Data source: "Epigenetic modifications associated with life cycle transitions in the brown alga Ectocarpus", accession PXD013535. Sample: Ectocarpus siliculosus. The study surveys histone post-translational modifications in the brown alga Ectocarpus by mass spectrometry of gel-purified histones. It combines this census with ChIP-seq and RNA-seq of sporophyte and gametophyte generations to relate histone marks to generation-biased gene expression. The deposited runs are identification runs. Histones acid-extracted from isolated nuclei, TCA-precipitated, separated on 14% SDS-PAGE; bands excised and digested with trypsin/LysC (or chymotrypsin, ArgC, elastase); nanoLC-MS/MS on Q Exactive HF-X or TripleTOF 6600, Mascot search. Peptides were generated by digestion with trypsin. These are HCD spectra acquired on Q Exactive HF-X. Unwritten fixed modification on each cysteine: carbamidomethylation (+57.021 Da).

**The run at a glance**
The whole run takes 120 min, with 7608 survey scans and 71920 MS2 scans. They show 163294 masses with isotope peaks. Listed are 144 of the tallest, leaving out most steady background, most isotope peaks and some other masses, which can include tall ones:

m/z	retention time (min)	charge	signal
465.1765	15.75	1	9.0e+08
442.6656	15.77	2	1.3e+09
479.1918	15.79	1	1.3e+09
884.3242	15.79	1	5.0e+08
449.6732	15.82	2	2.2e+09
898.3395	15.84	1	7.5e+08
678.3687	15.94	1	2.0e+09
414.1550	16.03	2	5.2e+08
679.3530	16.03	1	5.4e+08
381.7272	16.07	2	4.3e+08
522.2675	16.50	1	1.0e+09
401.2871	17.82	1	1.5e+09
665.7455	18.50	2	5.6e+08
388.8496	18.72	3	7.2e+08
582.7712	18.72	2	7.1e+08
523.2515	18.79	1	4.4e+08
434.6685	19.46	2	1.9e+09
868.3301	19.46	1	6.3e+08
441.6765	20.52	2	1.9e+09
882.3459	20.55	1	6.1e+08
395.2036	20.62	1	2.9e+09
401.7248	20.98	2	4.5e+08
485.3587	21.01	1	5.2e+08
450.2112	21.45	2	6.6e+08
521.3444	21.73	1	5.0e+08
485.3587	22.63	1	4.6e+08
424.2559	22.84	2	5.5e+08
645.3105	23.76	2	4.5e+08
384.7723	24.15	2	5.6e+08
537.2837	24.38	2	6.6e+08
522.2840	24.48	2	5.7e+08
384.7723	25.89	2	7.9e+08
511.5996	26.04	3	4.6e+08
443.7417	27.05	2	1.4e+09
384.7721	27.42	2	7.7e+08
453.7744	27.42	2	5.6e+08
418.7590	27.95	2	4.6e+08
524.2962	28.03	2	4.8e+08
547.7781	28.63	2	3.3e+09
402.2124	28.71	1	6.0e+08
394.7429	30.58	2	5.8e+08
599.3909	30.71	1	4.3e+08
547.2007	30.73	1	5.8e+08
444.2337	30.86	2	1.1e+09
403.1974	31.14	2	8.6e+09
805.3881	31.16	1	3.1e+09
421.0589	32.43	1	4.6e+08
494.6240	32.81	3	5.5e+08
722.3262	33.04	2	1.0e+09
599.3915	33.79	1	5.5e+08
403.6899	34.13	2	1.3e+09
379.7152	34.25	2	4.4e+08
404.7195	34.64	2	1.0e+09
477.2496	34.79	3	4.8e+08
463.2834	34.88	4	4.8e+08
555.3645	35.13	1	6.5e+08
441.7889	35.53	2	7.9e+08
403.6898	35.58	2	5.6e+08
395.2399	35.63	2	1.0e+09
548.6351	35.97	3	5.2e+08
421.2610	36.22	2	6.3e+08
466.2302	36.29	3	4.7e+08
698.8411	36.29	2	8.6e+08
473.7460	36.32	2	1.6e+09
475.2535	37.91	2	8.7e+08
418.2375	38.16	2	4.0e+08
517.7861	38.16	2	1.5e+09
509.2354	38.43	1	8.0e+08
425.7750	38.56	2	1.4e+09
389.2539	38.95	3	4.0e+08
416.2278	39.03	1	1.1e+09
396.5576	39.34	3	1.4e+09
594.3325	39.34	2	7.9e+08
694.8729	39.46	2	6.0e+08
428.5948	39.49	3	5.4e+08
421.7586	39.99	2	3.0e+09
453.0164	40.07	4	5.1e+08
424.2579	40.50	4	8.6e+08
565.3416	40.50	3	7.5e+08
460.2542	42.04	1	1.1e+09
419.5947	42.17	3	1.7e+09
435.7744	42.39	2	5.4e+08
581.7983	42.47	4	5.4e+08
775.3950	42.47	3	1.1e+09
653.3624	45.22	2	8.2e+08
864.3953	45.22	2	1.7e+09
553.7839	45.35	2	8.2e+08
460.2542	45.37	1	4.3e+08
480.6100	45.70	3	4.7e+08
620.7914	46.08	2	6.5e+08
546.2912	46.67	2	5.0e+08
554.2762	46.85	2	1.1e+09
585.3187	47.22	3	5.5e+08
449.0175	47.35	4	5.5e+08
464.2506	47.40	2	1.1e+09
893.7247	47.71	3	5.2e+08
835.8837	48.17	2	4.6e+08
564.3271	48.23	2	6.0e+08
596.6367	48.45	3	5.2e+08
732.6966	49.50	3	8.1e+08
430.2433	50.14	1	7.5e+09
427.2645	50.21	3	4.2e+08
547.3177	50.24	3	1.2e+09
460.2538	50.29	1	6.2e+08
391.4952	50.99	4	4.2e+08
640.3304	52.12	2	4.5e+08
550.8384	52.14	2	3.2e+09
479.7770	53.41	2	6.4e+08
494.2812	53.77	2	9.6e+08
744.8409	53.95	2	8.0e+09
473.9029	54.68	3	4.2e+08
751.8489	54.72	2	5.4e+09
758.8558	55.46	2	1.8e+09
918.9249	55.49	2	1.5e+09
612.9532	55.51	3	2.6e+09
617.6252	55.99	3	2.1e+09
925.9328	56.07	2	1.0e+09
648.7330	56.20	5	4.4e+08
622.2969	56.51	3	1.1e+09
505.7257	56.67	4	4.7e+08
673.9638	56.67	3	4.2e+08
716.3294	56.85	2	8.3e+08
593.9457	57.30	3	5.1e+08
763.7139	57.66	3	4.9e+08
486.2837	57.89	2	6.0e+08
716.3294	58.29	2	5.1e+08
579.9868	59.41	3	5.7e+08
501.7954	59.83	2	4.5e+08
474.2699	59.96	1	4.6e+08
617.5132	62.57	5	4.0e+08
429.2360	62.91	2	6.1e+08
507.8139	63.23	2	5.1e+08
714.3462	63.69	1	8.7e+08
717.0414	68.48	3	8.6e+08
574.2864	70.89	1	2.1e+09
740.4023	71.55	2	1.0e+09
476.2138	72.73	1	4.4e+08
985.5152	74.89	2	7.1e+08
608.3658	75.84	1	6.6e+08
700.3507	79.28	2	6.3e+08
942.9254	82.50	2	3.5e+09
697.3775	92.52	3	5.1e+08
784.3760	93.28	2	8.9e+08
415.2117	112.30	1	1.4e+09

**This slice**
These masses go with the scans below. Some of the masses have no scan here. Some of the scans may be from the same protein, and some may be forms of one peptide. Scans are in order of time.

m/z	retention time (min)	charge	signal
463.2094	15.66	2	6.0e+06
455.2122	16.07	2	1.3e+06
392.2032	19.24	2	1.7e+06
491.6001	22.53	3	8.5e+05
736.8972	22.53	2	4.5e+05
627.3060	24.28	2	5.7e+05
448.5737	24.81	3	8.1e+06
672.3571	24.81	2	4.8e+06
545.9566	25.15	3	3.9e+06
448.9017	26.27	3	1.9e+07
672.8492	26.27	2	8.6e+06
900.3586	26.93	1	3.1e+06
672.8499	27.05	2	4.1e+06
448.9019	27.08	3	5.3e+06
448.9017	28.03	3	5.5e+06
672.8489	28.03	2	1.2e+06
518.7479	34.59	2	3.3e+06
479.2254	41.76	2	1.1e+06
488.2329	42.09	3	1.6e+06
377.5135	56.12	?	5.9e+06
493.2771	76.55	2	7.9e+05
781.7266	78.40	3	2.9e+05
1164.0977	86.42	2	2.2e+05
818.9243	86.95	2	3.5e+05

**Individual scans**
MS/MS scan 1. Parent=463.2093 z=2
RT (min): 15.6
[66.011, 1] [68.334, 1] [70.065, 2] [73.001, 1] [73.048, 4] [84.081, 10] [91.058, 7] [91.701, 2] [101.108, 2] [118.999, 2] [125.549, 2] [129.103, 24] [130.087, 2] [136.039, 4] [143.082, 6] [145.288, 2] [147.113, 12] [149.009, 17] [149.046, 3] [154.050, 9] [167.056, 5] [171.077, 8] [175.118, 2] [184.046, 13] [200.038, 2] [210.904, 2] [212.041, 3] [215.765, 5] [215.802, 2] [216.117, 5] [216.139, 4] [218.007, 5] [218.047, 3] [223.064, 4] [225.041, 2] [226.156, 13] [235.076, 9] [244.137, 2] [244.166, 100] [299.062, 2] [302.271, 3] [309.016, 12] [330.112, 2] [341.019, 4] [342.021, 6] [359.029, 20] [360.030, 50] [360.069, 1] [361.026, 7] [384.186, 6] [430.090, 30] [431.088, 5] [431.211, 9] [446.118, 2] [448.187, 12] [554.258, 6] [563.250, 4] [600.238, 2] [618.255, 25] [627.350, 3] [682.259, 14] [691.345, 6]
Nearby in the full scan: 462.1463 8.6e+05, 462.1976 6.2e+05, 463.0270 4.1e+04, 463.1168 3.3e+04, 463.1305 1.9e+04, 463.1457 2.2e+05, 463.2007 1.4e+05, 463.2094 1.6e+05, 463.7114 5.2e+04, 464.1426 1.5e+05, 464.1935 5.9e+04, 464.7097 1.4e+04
Ions assigned: 147.113: y1 +K; 244.166: y2 +P; 563.250: y5 +GM[+15.9949]D; 691.345: y6 +K; 235.076: b2 +SM[+15.9949]; 682.259: b6; 129.103: y1-H2O; 130.087: y1-NH3; 226.156: y2-H2O; 627.350: y6-CH4SO; 171.077: b2-CH4SO; 618.255: b6-CH4SO; 431.211: precursor-CH4SO²⁺; 448.187: KGM[+15.9949]D internal; 70.065: immonium P; 84.081: immonium K-NH3; 101.108: immonium K
Interpretation: SM[+15.9949]KGM[+15.9949]DPK, tentative, 55%

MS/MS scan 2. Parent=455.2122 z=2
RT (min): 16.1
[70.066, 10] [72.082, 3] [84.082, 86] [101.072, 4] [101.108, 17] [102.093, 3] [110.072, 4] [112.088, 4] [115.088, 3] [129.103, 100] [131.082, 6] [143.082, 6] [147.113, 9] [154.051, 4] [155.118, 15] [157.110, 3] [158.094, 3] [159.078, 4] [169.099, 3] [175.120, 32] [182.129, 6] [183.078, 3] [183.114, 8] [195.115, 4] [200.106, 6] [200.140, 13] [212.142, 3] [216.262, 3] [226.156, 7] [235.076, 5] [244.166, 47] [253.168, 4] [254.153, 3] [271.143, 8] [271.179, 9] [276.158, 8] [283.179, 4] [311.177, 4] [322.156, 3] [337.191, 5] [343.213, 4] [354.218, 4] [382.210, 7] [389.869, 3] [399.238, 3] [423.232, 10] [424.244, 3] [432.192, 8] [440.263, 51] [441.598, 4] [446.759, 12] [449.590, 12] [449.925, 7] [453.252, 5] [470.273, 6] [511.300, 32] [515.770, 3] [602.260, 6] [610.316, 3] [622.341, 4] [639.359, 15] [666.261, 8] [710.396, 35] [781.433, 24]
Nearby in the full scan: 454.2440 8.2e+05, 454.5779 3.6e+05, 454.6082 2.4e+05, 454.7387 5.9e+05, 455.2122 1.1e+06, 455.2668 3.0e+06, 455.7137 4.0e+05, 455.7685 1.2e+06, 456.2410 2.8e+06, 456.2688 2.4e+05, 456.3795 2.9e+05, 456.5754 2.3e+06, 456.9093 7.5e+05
Ions assigned: 147.113: y1 +K; 244.166: y2 +P; 235.076: b2 +SM[+15.9949]; 666.261: b6; 129.103: y1-H2O; 226.156: y2-H2O; 602.260: b6-CH4SO; 70.066: immonium P; 84.082: immonium K-NH3; 101.108: immonium K
Interpretation: SM[+15.9949]KGMDPK, speculative, 25% or SMKGM[+15.9949]DPK, speculative, 5%
Positional isomers that this scan does not fully resolve.
Probably mixed in: KAAQAPPAR (2+), giving 175.120: y1; 200.140: b2; 399.238: b4; 440.263: y4; 470.273: b5; 511.300: y5; 639.359: y6; 710.396: y7; 781.433: y8

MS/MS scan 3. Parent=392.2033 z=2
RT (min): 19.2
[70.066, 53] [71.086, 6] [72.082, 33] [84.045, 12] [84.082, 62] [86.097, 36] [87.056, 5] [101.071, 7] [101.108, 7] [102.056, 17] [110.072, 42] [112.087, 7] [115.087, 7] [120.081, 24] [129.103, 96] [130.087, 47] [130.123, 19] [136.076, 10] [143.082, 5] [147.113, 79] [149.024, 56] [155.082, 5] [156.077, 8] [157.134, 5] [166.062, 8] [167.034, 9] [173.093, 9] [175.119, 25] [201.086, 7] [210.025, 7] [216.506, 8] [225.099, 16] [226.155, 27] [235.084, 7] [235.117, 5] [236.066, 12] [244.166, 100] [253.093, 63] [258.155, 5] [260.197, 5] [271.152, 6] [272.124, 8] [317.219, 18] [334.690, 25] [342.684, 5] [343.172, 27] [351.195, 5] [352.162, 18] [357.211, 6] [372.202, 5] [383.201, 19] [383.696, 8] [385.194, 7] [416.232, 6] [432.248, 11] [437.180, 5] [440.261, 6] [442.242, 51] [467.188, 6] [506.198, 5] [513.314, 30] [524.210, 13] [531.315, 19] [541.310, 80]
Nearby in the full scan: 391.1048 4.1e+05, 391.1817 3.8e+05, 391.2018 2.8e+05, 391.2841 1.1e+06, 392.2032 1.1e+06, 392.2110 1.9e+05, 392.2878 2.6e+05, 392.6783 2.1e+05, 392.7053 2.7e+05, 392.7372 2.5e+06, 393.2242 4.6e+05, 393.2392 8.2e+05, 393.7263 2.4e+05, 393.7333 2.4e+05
Ions assigned: 147.113: y1 +K; 260.197: y2 +I; 317.219: y3 +G; 432.248: y4 +N[+0.9840]; 531.315: y5 +V; 334.690: y6²⁺ +H; 253.093: b2 +DH; 352.162: b3 +V; 467.188: b4 +N[+0.9840]; 524.210: b5 +G; 129.103: y1-H2O; 130.087: y1-NH3; 235.084: b2-H2O; 506.198: b5-H2O; 225.099: a2; 383.201: precursor-H2O²⁺; 272.124: VN[+0.9840]G internal; 72.082: immonium V; 84.082: immonium K-NH3; 86.097: immonium L/I; 101.108: immonium K; 110.072: immonium H
Interpretation: DHVN[+0.9840]GIK, firm, 99%

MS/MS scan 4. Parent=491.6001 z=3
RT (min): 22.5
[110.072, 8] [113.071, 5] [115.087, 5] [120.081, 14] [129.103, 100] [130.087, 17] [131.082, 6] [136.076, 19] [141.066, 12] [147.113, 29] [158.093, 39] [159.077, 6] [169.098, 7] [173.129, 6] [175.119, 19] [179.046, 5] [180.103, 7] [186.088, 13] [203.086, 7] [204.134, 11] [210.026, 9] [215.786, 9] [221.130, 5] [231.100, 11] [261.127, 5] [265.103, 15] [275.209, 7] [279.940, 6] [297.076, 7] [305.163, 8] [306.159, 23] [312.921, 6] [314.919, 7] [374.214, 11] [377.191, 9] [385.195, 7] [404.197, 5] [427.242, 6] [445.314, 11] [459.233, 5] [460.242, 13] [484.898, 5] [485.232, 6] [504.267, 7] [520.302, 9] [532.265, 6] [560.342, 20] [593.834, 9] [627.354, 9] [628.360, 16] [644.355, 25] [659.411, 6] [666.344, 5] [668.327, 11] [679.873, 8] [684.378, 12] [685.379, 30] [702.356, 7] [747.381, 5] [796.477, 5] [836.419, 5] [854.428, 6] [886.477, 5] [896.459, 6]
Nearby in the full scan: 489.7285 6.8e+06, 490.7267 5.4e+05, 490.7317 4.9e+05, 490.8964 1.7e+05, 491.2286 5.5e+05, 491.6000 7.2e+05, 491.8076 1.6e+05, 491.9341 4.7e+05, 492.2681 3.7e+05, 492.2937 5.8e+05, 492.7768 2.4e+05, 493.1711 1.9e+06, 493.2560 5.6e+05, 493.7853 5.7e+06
Ions assigned: 147.113: y1 +K; 275.209: y2 +K; 445.314: y4 +GI; 560.342: y5 +N[+0.9840]; 659.411: y6 +V; 796.477: y7 +H; 520.302: y9²⁺ +KD; 593.834: y10²⁺ +F; 644.355: y11²⁺ +T; 679.873: y12²⁺ +A; 186.088: b2 +NA; 129.103: y1-H2O; 130.087: y1-NH3; 158.093: a2; 110.072: immonium H; 120.081: immonium F
Interpretation: NATFKDHVN[+0.9840]GIKK, firm, 99%

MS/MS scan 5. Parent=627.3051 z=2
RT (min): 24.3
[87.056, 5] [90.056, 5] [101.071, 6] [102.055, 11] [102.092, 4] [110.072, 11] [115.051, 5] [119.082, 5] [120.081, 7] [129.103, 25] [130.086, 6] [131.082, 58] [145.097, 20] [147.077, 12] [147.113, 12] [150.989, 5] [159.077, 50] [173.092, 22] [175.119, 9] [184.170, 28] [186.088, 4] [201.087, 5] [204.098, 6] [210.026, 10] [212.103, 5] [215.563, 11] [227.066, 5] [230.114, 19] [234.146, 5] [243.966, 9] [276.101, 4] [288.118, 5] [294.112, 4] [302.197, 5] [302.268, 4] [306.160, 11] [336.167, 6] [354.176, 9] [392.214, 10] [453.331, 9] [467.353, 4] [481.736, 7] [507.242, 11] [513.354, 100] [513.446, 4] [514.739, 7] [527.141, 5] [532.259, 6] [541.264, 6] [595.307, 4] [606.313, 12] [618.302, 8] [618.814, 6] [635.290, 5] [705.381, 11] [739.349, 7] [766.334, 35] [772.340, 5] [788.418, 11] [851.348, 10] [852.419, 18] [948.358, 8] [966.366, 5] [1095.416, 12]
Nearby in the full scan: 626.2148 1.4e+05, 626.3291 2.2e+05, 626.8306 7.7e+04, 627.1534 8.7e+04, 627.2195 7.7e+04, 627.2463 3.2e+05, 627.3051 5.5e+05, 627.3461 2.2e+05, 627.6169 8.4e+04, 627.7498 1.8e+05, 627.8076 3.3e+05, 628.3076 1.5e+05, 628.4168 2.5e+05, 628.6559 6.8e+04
Ions assigned: no assignments
Interpretation: unidentified

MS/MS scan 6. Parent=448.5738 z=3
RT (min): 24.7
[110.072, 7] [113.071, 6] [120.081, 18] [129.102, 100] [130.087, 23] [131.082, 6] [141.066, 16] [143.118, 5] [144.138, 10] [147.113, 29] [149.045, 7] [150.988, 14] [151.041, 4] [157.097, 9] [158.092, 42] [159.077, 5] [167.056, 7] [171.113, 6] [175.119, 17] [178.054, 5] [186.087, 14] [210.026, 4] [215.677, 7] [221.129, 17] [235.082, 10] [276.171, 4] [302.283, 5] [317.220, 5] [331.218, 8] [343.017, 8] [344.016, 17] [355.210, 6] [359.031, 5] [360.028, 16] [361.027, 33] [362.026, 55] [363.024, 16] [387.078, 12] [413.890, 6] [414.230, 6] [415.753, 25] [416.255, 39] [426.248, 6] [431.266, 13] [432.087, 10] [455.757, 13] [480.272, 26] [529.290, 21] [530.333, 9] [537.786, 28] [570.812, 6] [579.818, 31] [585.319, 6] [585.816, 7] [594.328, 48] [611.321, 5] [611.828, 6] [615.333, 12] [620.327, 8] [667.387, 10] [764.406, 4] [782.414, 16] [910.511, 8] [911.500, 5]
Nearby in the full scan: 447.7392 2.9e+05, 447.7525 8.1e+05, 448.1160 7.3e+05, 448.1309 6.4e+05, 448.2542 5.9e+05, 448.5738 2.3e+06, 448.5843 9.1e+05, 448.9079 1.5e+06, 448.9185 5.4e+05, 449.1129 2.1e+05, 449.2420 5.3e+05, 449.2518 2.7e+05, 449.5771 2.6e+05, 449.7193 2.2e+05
Compared with scan 4, the neutral mass is about 129.08 Da lighter. The peaks in common include scan 4's b2 and y1. Moved by the same mass, divided by the ion's charge: scan 4's y5 to 431.266 (y4 here), y6 to 530.333 (y5 here), y7 to 667.387 (y6 here), y9²⁺ to 455.757 (y8²⁺ here), y10²⁺ to 529.290 (y9²⁺ here).
Ions assigned: 147.113: y1 +K; 317.220: y3 +GI; 431.266: y4 +N; 530.333: y5 +V; 667.387: y6 +H; 782.414: y7 +D; 910.511: y8 +K; 455.757: y8²⁺; 529.290: y9²⁺ +F; 579.818: y10²⁺ +T; 615.333: y11²⁺ +A; 186.087: b2 +NA; 129.102: y1-H2O; 130.087: y1-NH3; 414.230: y4-NH3; 764.406: y7-H2O; 570.812: y10-H2O²⁺; 158.092: a2; 110.072: immonium H; 120.081: immonium F
Interpretation: NATFKDHVNGIK, firm, 99%

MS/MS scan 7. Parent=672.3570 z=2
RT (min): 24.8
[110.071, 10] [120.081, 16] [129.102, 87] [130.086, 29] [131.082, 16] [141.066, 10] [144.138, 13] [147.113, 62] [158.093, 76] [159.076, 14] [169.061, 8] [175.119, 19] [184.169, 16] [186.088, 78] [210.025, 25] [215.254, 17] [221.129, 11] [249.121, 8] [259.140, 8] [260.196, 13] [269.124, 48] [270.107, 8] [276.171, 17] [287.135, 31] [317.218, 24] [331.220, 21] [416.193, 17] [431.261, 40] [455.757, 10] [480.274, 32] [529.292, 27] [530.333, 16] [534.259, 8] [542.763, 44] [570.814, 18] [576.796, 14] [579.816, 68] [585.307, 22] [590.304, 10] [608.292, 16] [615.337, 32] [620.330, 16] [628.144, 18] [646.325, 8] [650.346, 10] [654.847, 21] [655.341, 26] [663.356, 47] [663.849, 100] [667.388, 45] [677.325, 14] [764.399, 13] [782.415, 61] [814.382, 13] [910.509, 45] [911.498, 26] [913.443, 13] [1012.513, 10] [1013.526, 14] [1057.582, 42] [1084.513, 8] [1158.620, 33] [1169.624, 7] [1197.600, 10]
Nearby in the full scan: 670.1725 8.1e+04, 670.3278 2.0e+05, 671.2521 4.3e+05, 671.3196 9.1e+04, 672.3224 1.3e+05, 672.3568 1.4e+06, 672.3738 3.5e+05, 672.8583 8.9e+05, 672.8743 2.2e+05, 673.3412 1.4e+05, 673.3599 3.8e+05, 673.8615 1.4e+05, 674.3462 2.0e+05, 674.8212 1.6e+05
The same neutral mass as scan 6, at another charge and at about the same time. The peaks in common include that scan's y5, y6, y7, y8, y8²⁺, y9²⁺, y10²⁺ and y11²⁺.
Ions assigned: 147.113: y1 +K; 260.196: y2 +I; 317.218: y3 +G; 431.261: y4 +N; 530.333: y5 +V; 667.388: y6 +H; 782.415: y7 +D; 910.509: y8 +K; 455.757: y8²⁺; 1057.582: y9 +F; 529.292: y9²⁺; 1158.620: y10 +T; 579.816: y10²⁺; 615.337: y11²⁺ +A; 186.088: b2 +NA; 287.135: b3 +T; 677.325: b6 +FKD; 814.382: b7 +H; 913.443: b8 +V; 1084.513: b10 +NG; 542.763: b10²⁺; 1197.600: b11 +I; 129.102: y1-H2O; 130.086: y1-NH3; 764.399: y7-H2O; 570.814: y10-H2O²⁺; 169.061: b2-NH3; 269.124: b3-H2O; 270.107: b3-NH3; 416.193: b4-H2O; 590.304: b11-H2O²⁺; 158.093: a2; 259.140: a3; 663.356: precursor-H2O²⁺; 663.849: precursor-NH3²⁺; 221.129: TF-CO internal; 249.121: TF internal; 276.171: FK internal; 110.071: immonium H; 120.081: immonium F
Interpretation: NATFKDHVNGIK, firm, 99%

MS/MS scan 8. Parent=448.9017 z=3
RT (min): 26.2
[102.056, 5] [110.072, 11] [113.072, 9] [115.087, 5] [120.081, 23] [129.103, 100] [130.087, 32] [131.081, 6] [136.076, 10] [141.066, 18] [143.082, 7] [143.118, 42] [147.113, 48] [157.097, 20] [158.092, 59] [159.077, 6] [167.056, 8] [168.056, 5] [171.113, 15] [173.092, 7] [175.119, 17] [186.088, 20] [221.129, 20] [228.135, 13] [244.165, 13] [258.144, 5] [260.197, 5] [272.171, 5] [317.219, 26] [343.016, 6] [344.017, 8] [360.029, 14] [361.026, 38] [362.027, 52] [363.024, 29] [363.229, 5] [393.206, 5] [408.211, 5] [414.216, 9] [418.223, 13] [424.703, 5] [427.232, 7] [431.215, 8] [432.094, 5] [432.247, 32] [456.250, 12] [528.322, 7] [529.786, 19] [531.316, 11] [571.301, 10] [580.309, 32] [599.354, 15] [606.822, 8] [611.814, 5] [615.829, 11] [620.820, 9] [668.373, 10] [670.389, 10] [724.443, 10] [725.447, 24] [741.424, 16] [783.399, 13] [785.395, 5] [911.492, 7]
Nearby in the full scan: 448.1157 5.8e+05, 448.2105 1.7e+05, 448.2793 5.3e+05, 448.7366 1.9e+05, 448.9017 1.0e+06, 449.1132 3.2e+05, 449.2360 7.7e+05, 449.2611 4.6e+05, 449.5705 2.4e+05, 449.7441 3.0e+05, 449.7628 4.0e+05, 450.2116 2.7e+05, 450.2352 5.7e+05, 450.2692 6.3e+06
Relative to scan 6, this peptide measures about 0.98 Da heavier. Recurring here: scan 6's b2, y1 and y3. Shifted by that mass: scan 6's y4 to 432.247, y5 to 531.316, y6 to 668.373, y7 to 783.399, y8 to 911.492.
Ions assigned: 147.113: y1 +K; 260.197: y2 +I; 317.219: y3 +G; 432.247: y4 +N[+0.9840]; 531.316: y5 +V; 668.373: y6 +H; 783.399: y7 +D; 911.492: y8 +K; 456.250: y8²⁺; 529.786: y9²⁺ +F; 580.309: y10²⁺ +T; 615.829: y11²⁺ +A; 186.088: b2 +NA; 129.103: y1-H2O; 130.087: y1-NH3; 571.301: y10-H2O²⁺; 606.822: y11-H2O²⁺; 158.092: a2; 110.072: immonium H; 120.081: immonium F
Interpretation: NATFKDHVN[+0.9840]GIK, firm, 99%

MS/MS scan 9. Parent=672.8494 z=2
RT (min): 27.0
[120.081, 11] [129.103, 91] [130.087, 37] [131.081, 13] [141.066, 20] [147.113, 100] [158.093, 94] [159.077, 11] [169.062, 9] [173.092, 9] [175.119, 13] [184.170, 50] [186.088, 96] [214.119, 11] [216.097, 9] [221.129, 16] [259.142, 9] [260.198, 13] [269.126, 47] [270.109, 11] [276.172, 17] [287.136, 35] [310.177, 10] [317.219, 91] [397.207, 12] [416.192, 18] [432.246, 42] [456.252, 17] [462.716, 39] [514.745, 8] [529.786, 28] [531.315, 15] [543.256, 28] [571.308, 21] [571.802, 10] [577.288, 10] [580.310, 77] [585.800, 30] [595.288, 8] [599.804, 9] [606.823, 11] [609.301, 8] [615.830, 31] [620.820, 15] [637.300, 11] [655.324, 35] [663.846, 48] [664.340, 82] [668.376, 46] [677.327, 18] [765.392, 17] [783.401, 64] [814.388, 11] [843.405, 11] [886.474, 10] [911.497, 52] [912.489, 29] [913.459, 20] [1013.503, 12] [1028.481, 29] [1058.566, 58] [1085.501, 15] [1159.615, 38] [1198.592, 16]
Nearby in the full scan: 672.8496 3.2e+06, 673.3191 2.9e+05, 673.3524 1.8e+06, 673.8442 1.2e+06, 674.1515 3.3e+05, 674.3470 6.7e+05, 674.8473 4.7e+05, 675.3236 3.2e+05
Same neutral mass as scan 8, at another charge. The peaks in common include that scan's y5, y6, y7, y8, y8²⁺, y9²⁺, y10²⁺ and y11²⁺.
Ions assigned: 147.113: y1 +K; 260.198: y2 +I; 317.219: y3 +G; 432.246: y4 +N[+0.9840]; 531.315: y5 +V; 668.376: y6 +H; 783.401: y7 +D; 911.497: y8 +K; 456.252: y8²⁺; 1058.566: y9 +F; 529.786: y9²⁺; 1159.615: y10 +T; 580.310: y10²⁺; 615.830: y11²⁺ +A; 186.088: b2 +NA; 287.136: b3 +T; 677.327: b6 +FKD; 814.388: b7 +H; 913.459: b8 +V; 1028.481: b9 +N[+0.9840]; 514.745: b9²⁺; 1085.501: b10 +G; 543.256: b10²⁺; 1198.592: b11 +I; 129.103: y1-H2O; 130.087: y1-NH3; 765.392: y7-H2O; 571.308: y10-H2O²⁺; 571.802: y10-NH3²⁺; 606.823: y11-H2O²⁺; 169.062: b2-NH3; 269.126: b3-H2O; 270.109: b3-NH3; 416.192: b4-H2O; 158.093: a2; 259.142: a3; 663.846: precursor-H2O²⁺; 664.340: precursor-NH3²⁺; 173.092: AT internal; 276.172: FK internal; 120.081: immonium F
Interpretation: NATFKDHVN[+0.9840]GIK, firm, 99%

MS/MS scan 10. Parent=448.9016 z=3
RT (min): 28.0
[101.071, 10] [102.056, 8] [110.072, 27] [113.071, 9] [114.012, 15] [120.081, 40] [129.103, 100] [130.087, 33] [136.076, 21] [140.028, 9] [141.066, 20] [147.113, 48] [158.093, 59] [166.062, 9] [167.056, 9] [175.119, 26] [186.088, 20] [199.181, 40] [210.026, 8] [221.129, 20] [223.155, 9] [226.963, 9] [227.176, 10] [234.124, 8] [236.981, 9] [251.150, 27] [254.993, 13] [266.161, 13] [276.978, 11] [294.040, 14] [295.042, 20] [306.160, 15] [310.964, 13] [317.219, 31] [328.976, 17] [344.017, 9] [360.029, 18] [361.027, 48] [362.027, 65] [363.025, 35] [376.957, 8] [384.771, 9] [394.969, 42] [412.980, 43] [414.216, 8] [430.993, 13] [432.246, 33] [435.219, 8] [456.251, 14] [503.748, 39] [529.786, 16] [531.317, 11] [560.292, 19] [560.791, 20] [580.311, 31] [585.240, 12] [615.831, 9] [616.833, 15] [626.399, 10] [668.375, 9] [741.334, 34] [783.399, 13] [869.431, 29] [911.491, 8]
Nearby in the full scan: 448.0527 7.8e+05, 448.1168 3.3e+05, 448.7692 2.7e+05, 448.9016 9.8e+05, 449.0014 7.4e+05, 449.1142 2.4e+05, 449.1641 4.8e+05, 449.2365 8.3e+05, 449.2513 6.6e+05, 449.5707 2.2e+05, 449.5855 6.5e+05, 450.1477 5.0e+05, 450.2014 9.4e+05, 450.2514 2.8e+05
The same precursor as scan 8, but 2 min later. Recurring here: scan 8's y5, y6, y7, y8, y8²⁺, y9²⁺, y10²⁺ and y11²⁺.
Ions assigned: 147.113: y1 +K; 317.219: y3 +GI; 432.246: y4 +N[+0.9840]; 531.317: y5 +V; 266.161: y5²⁺; 668.375: y6 +H; 783.399: y7 +D; 911.491: y8 +K; 456.251: y8²⁺; 529.786: y9²⁺ +F; 580.311: y10²⁺ +T; 615.831: y11²⁺ +A; 186.088: b2 +NA; 129.103: y1-H2O; 130.087: y1-NH3; 158.093: a2; 110.072: immonium H; 120.081: immonium F
Interpretation: NATFKDHVN[+0.9840]GIK, firm, 99%

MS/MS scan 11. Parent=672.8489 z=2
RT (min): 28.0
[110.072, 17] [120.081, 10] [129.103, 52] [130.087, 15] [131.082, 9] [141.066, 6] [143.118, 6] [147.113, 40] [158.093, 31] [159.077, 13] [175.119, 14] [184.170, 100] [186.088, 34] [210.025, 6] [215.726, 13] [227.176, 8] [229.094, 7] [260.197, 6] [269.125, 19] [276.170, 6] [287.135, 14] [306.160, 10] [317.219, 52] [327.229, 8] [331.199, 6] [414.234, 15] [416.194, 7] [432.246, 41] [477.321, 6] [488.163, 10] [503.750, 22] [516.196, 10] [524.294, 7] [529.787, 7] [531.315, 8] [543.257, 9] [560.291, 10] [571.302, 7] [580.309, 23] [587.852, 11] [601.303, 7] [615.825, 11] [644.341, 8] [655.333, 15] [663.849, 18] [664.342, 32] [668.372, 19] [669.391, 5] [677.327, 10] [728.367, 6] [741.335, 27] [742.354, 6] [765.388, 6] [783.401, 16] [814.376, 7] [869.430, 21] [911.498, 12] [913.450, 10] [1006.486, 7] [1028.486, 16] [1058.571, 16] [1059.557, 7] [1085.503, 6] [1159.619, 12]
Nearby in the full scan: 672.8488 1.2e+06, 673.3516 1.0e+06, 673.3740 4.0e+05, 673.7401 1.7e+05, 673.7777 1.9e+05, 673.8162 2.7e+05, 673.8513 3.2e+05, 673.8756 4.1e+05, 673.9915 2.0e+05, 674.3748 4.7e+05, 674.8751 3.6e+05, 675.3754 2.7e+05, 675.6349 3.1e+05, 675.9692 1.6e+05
Same neutral mass as scan 8, in a different charge state, but 2 min later. The peaks in common include that scan's y4, y5, y6, y7, y8, y9²⁺, y10²⁺ and y11²⁺.
Ions assigned: 147.113: y1 +K; 260.197: y2 +I; 317.219: y3 +G; 432.246: y4 +N[+0.9840]; 531.315: y5 +V; 668.372: y6 +H; 783.401: y7 +D; 911.498: y8 +K; 1058.571: y9 +F; 529.787: y9²⁺; 1159.619: y10 +T; 580.309: y10²⁺; 615.825: y11²⁺ +A; 186.088: b2 +NA; 287.135: b3 +T; 677.327: b6 +FKD; 814.376: b7 +H; 913.450: b8 +V; 1028.486: b9 +N[+0.9840]; 1085.503: b10 +G; 543.257: b10²⁺; 129.103: y1-H2O; 130.087: y1-NH3; 414.234: y4-H2O; 765.388: y7-H2O; 571.302: y10-H2O²⁺; 269.125: b3-H2O; 416.194: b4-H2O; 158.093: a2; 663.849: precursor-H2O²⁺; 664.342: precursor-NH3²⁺; 276.170: FK internal; 110.072: immonium H; 120.081: immonium F
Interpretation: NATFKDHVN[+0.9840]GIK, firm, 99%

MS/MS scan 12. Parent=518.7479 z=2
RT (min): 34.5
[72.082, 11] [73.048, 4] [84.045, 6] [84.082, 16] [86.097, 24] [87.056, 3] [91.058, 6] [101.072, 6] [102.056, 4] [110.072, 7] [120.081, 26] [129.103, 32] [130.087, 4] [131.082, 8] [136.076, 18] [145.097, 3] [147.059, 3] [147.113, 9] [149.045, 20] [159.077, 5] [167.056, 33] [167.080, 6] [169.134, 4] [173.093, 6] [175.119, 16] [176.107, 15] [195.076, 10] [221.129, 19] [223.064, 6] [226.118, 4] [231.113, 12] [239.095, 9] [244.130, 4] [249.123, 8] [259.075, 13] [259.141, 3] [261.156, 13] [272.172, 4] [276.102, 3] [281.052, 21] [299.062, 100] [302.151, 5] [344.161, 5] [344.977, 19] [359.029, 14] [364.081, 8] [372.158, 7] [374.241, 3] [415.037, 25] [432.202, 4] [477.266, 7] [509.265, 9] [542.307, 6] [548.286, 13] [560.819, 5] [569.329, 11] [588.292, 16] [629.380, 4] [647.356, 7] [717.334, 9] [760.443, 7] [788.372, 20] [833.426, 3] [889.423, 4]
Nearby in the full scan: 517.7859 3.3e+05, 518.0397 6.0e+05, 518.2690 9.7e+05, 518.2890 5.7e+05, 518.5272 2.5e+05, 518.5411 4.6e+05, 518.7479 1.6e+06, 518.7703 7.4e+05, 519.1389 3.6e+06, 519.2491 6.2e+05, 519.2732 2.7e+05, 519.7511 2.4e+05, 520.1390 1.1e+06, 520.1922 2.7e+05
Ions assigned: 175.119: y1 +R; 272.172: y2 +P; 432.202: y3 +C; 588.292: y5 +GV; 717.334: y6 +E; 788.372: y7 +A; 889.423: y8 +T; 249.123: b2 +FT; 231.113: b2-H2O; 302.151: b3-H2O; 221.129: a2; 72.082: immonium V; 84.045: immonium E-H2O; 102.056: immonium E; 120.081: immonium F
Interpretation: FTAEGVCPR, firm, 99%

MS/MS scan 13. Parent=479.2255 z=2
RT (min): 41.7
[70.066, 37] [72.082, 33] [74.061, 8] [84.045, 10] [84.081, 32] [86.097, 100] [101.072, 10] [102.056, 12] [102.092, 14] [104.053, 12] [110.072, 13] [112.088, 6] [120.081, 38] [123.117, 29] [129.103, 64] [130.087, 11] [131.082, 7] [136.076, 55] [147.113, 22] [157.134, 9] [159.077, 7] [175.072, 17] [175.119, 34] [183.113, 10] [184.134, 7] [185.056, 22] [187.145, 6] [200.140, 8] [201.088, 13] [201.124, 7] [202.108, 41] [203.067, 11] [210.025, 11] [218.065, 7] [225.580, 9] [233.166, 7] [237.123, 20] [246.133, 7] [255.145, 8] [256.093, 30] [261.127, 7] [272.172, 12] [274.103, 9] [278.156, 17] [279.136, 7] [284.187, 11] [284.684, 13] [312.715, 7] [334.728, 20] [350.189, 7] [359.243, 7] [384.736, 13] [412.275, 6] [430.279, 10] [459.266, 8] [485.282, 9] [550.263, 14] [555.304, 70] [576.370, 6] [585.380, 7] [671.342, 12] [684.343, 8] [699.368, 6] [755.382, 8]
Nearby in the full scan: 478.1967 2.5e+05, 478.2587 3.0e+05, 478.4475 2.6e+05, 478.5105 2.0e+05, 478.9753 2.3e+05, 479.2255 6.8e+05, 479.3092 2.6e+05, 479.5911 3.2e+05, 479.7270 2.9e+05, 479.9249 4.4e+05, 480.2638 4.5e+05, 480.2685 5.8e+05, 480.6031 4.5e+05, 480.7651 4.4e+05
Ions assigned: 175.119: y1 +R; 272.172: y2 +P; 555.304: y4 +PW; 278.156: y4²⁺; 684.343: y5 +E; 755.382: y6 +A; 203.067: b2 +DS; 274.103: b3 +A; 255.145: y2-NH3; 185.056: b2-H2O; 256.093: b3-H2O; 175.072: a2; 70.066: immonium P; 84.045: immonium E-H2O; 102.056: immonium E; 112.088: immonium R-NH3
Interpretation: DSAEPWPR, firm, 99%

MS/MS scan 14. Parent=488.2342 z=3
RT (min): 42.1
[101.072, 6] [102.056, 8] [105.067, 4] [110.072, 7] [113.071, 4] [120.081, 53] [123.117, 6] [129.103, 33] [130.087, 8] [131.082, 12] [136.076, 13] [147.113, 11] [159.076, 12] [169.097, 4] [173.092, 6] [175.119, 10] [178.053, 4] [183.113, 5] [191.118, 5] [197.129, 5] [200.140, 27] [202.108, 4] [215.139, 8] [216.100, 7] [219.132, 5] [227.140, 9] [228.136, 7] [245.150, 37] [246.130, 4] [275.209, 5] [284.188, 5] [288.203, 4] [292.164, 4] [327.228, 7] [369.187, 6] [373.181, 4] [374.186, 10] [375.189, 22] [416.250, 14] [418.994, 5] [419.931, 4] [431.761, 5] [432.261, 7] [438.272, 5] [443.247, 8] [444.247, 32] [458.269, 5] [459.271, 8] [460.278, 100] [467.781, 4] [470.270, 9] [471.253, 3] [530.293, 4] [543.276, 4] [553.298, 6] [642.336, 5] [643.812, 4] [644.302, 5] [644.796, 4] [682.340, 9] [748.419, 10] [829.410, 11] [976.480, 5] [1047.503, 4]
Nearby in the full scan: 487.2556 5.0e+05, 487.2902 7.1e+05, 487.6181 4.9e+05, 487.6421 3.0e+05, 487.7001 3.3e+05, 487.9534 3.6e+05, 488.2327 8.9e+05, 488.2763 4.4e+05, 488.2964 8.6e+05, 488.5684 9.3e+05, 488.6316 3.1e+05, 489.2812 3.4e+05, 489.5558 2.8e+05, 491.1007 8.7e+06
Ions assigned: 147.113: y1 +K; 275.209: y2 +K; 438.272: y3 +Y; 553.298: y4 +D; 682.340: y5 +E; 829.410: y6 +F; 976.480: y7 +F; 159.076: b2 +AS; 129.103: y1-H2O; 130.087: y1-NH3; 643.812: y10-H2O²⁺; 644.302: y10-NH3²⁺; 131.082: a2; 101.072: immonium Q; 102.056: immonium E; 120.081: immonium F; 136.076: immonium Y
Interpretation: ASQEAFFEDYKK, firm, 99%

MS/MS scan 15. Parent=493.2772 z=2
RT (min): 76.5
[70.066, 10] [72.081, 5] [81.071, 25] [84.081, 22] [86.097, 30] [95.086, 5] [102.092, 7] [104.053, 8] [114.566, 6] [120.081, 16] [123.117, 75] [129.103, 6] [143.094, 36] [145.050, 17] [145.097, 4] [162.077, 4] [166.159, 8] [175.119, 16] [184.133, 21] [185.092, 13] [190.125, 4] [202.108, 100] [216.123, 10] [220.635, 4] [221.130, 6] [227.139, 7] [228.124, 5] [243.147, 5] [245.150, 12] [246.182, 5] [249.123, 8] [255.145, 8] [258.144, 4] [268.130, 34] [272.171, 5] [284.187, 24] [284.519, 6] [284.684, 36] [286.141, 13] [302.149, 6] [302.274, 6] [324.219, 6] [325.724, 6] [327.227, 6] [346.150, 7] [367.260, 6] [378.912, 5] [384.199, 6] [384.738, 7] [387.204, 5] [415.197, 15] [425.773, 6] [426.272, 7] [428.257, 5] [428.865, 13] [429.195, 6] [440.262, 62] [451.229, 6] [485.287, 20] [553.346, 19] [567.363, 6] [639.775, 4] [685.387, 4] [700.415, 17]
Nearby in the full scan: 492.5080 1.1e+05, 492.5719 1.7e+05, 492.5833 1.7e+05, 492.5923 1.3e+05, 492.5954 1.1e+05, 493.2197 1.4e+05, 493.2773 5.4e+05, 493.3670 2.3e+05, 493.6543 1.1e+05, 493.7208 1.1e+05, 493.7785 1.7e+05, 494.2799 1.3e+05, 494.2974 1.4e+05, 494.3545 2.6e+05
Ions assigned: 175.119: y1 +R; 272.171: y2 +P; 440.262: y4 +PA; 220.635: y4²⁺; 553.346: y5 +L; 700.415: y6 +F; 185.092: b2 +[+42.0106]-AA; 286.141: b3 +T; 255.145: y2-NH3; 268.130: b3-H2O; 415.197: b4-H2O; 258.144: a3; 70.066: immonium P; 86.097: immonium L/I; 120.081: immonium F
Interpretation: [+42.0106]-AATFLPAPR, firm, 99%

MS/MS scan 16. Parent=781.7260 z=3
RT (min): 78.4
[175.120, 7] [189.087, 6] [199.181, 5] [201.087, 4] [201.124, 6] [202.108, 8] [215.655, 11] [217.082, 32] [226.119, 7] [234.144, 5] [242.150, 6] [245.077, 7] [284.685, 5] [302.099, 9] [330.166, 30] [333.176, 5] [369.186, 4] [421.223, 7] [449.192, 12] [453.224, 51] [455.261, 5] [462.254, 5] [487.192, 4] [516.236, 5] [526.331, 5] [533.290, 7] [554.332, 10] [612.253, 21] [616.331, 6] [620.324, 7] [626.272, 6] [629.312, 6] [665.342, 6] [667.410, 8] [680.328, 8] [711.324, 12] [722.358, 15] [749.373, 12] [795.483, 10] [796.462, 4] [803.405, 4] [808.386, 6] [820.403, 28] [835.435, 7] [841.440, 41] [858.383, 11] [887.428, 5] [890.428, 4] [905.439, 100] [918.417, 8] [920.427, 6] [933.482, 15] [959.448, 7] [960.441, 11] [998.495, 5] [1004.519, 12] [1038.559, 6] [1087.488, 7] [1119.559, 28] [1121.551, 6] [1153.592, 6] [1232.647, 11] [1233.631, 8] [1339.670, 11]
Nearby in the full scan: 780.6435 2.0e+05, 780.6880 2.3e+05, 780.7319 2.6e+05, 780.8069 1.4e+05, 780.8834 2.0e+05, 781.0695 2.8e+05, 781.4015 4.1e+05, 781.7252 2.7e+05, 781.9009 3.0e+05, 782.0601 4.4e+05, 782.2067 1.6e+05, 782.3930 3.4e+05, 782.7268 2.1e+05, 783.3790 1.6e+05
Ions assigned: 333.176: y3 +GEK; 533.290: y5 +SL; 680.328: y6 +M[+15.9949]; 808.386: y7 +Q; 905.439: y8 +P; 453.224: y8²⁺; 1004.519: y9 +V; 455.261: b5; 554.332: b6 +V; 667.410: b7 +I; 795.483: b8 +Q; 1038.559: b10 +GW; 1153.592: b11 +D; 1339.670: b13 +EG; 616.331: y6-CH4SO; 841.440: y8-CH4SO; 887.428: y8-H2O; 421.223: y8-CH4SO²⁺; 526.331: a6; 302.099: DEG internal; 487.192: QGWD internal
Interpretation: IGVGQVIQGWDEGVPQM[+15.9949]SLGEK, firm, 99%
Probably mixed in: SELIDAIAESADISK (2+), giving 217.082: b2; 234.144: y2; 330.166: b3; 462.254: y4; 620.324: y6; 629.312: b6; 820.403: y8; 933.482: y9; 1119.559: y11

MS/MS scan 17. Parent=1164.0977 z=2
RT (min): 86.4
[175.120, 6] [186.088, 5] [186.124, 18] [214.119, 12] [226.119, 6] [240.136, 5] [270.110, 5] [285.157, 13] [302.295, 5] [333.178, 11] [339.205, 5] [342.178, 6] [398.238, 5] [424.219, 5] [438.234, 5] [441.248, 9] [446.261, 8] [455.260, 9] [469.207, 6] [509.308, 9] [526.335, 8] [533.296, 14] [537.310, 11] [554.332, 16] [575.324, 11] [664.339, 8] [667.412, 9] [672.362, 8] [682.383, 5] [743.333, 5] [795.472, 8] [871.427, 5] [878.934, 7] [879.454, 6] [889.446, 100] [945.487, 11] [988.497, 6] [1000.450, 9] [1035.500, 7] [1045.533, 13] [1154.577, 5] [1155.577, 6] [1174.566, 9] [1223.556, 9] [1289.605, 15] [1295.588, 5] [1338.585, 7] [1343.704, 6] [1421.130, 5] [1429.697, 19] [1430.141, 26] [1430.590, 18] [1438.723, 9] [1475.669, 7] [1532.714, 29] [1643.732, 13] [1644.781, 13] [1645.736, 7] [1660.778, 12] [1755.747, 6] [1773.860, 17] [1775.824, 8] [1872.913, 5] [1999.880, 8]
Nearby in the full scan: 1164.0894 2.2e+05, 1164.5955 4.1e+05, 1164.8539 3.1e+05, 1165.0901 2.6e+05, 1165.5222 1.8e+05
Against scan 16, this peptide measures about 15.98 Da lighter. The peaks in common include scan 16's b5, b6, b7, b8, y3 and y5. Moved by the same mass: scan 16's y6 to 664.339, y8 to 889.446.
Ions assigned: 333.178: y3 +GEK; 446.261: y4 +L; 533.296: y5 +S; 664.339: y6 +M; 889.446: y8 +PQ; 988.497: y9 +V; 1045.533: y10 +G; 1174.566: y11 +E; 1289.605: y12 +D; 1475.669: y13 +W; 1532.714: y14 +G; 1660.778: y15 +Q; 1773.860: y16 +I; 1872.913: y17 +V; 455.260: b5; 554.332: b6 +V; 667.412: b7 +I; 795.472: b8 +Q; 1438.723: b14; 871.427: y8-H2O; 1643.732: y15-NH3; 438.234: b5-NH3; 537.310: b6-NH3; 526.335: a6; 1155.577: precursor-NH3²⁺; 186.088: GQ internal; 214.119: GVG internal; 226.119: PQ internal; 285.157: VGQ internal; 342.178: GVGQ internal; 398.238: GQVI internal
Interpretation: IGVGQVIQGWDEGVPQMSLGEK, good, 90%

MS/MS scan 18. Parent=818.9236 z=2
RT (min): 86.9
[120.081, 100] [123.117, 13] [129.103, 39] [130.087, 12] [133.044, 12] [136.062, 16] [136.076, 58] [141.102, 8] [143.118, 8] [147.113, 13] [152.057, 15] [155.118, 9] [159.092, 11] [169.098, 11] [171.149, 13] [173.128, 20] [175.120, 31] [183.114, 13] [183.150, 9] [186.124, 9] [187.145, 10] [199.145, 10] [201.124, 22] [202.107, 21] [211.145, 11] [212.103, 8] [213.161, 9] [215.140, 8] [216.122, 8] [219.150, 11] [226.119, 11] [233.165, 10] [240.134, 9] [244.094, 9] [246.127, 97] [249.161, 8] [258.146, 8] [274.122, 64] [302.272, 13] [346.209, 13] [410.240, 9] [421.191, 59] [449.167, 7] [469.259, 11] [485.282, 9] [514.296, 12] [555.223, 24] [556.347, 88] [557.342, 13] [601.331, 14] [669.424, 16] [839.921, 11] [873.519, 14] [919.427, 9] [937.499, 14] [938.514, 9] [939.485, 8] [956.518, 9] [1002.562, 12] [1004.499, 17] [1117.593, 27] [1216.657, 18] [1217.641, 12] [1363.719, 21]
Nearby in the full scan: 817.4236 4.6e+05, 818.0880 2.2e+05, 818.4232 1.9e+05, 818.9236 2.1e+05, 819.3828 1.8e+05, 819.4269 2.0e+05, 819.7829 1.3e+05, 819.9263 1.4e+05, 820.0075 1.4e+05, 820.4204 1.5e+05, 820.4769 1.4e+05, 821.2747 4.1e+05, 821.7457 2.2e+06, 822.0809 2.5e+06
Ions assigned: 147.113: y1 +K; 346.209: y3 +AQ; 556.347: y5 +PL; 669.424: y6 +L; 873.519: y8 +GF; 1002.562: y9 +E; 1117.593: y10 +D; 1216.657: y11 +V; 1363.719: y12 +F; 274.122: b2 +CL; 421.191: b3 +F; 129.103: y1-H2O; 130.087: y1-NH3; 258.146: y2-NH3; 133.044: a1; 246.127: a2; 183.150: LP-CO internal; 211.145: LP internal; 410.240: PLAQ internal; 449.167: DEGF internal; 120.081: immonium F
Interpretation: CLFVDEGFLPLAQK, firm, 99%

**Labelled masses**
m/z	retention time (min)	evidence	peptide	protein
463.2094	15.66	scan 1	SM[+15.9949]KGM[+15.9949]DPK (uncertain)	60S ribosomal protein L29 (D8LU40), if the peptide is right
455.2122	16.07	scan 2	SM[+15.9949]KGMDPK (only a guess)	60S ribosomal protein L29 (D8LU40), if the peptide is right
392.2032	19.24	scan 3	DHVN[+0.9840]GIK	60S ribosomal protein L29 (D8LU40)
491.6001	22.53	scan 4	NATFKDHVN[+0.9840]GIKK	60S ribosomal protein L29 (D8LU40)
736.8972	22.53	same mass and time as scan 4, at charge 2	NATFKDHVN[+0.9840]GIKK	60S ribosomal protein L29 (D8LU40)
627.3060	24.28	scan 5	no label	-
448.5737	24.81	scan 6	NATFKDHVNGIK	60S ribosomal protein L29 (D8LU40)
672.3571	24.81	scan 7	NATFKDHVNGIK	60S ribosomal protein L29 (D8LU40)
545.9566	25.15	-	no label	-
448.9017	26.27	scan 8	NATFKDHVN[+0.9840]GIK	60S ribosomal protein L29 (D8LU40)
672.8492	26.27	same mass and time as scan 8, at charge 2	NATFKDHVN[+0.9840]GIK	60S ribosomal protein L29 (D8LU40)
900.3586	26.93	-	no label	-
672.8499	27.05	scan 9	NATFKDHVN[+0.9840]GIK	60S ribosomal protein L29 (D8LU40)
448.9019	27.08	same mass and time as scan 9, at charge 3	NATFKDHVN[+0.9840]GIK	60S ribosomal protein L29 (D8LU40)
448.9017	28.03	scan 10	NATFKDHVN[+0.9840]GIK	60S ribosomal protein L29 (D8LU40)
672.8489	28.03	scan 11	NATFKDHVN[+0.9840]GIK	60S ribosomal protein L29 (D8LU40)
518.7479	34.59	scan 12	FTAEGVCPR	APX
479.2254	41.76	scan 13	DSAEPWPR	APX
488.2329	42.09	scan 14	ASQEAFFEDYKK	APX
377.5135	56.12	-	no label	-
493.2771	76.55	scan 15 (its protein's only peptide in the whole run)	[+42.0106]-AATFLPAPR	SKI-interacting protein SKIP SNW domain-containing protein (D7FX35) (rests on one peptide)
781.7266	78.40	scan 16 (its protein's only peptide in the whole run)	IGVGQVIQGWDEGVPQM[+15.9949]SLGEK	peptidylprolyl isomerase (D7FV43) (rests on one peptide)
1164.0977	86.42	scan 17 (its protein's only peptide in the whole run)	IGVGQVIQGWDEGVPQMSLGEK	peptidylprolyl isomerase (D7FV43) (rests on one peptide)
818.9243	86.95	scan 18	CLFVDEGFLPLAQK	APX

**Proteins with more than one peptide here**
- Scans 3, 4, 6, 7, 8, 9, 10 and 11: 3 peptides of 60S ribosomal protein L29 (Esi_0095_0023, D8LU40). These scans cover residues 11-23 of its 59 residues. Scans 1 and 2 may belong here too.
- Scans 12, 13, 14 and 18: 4 peptides of Ascorbate peroxidase (APX, D7G488). These scans cover residues 9-16, 155-163, 210-223 and 226-237 of its 257 residues.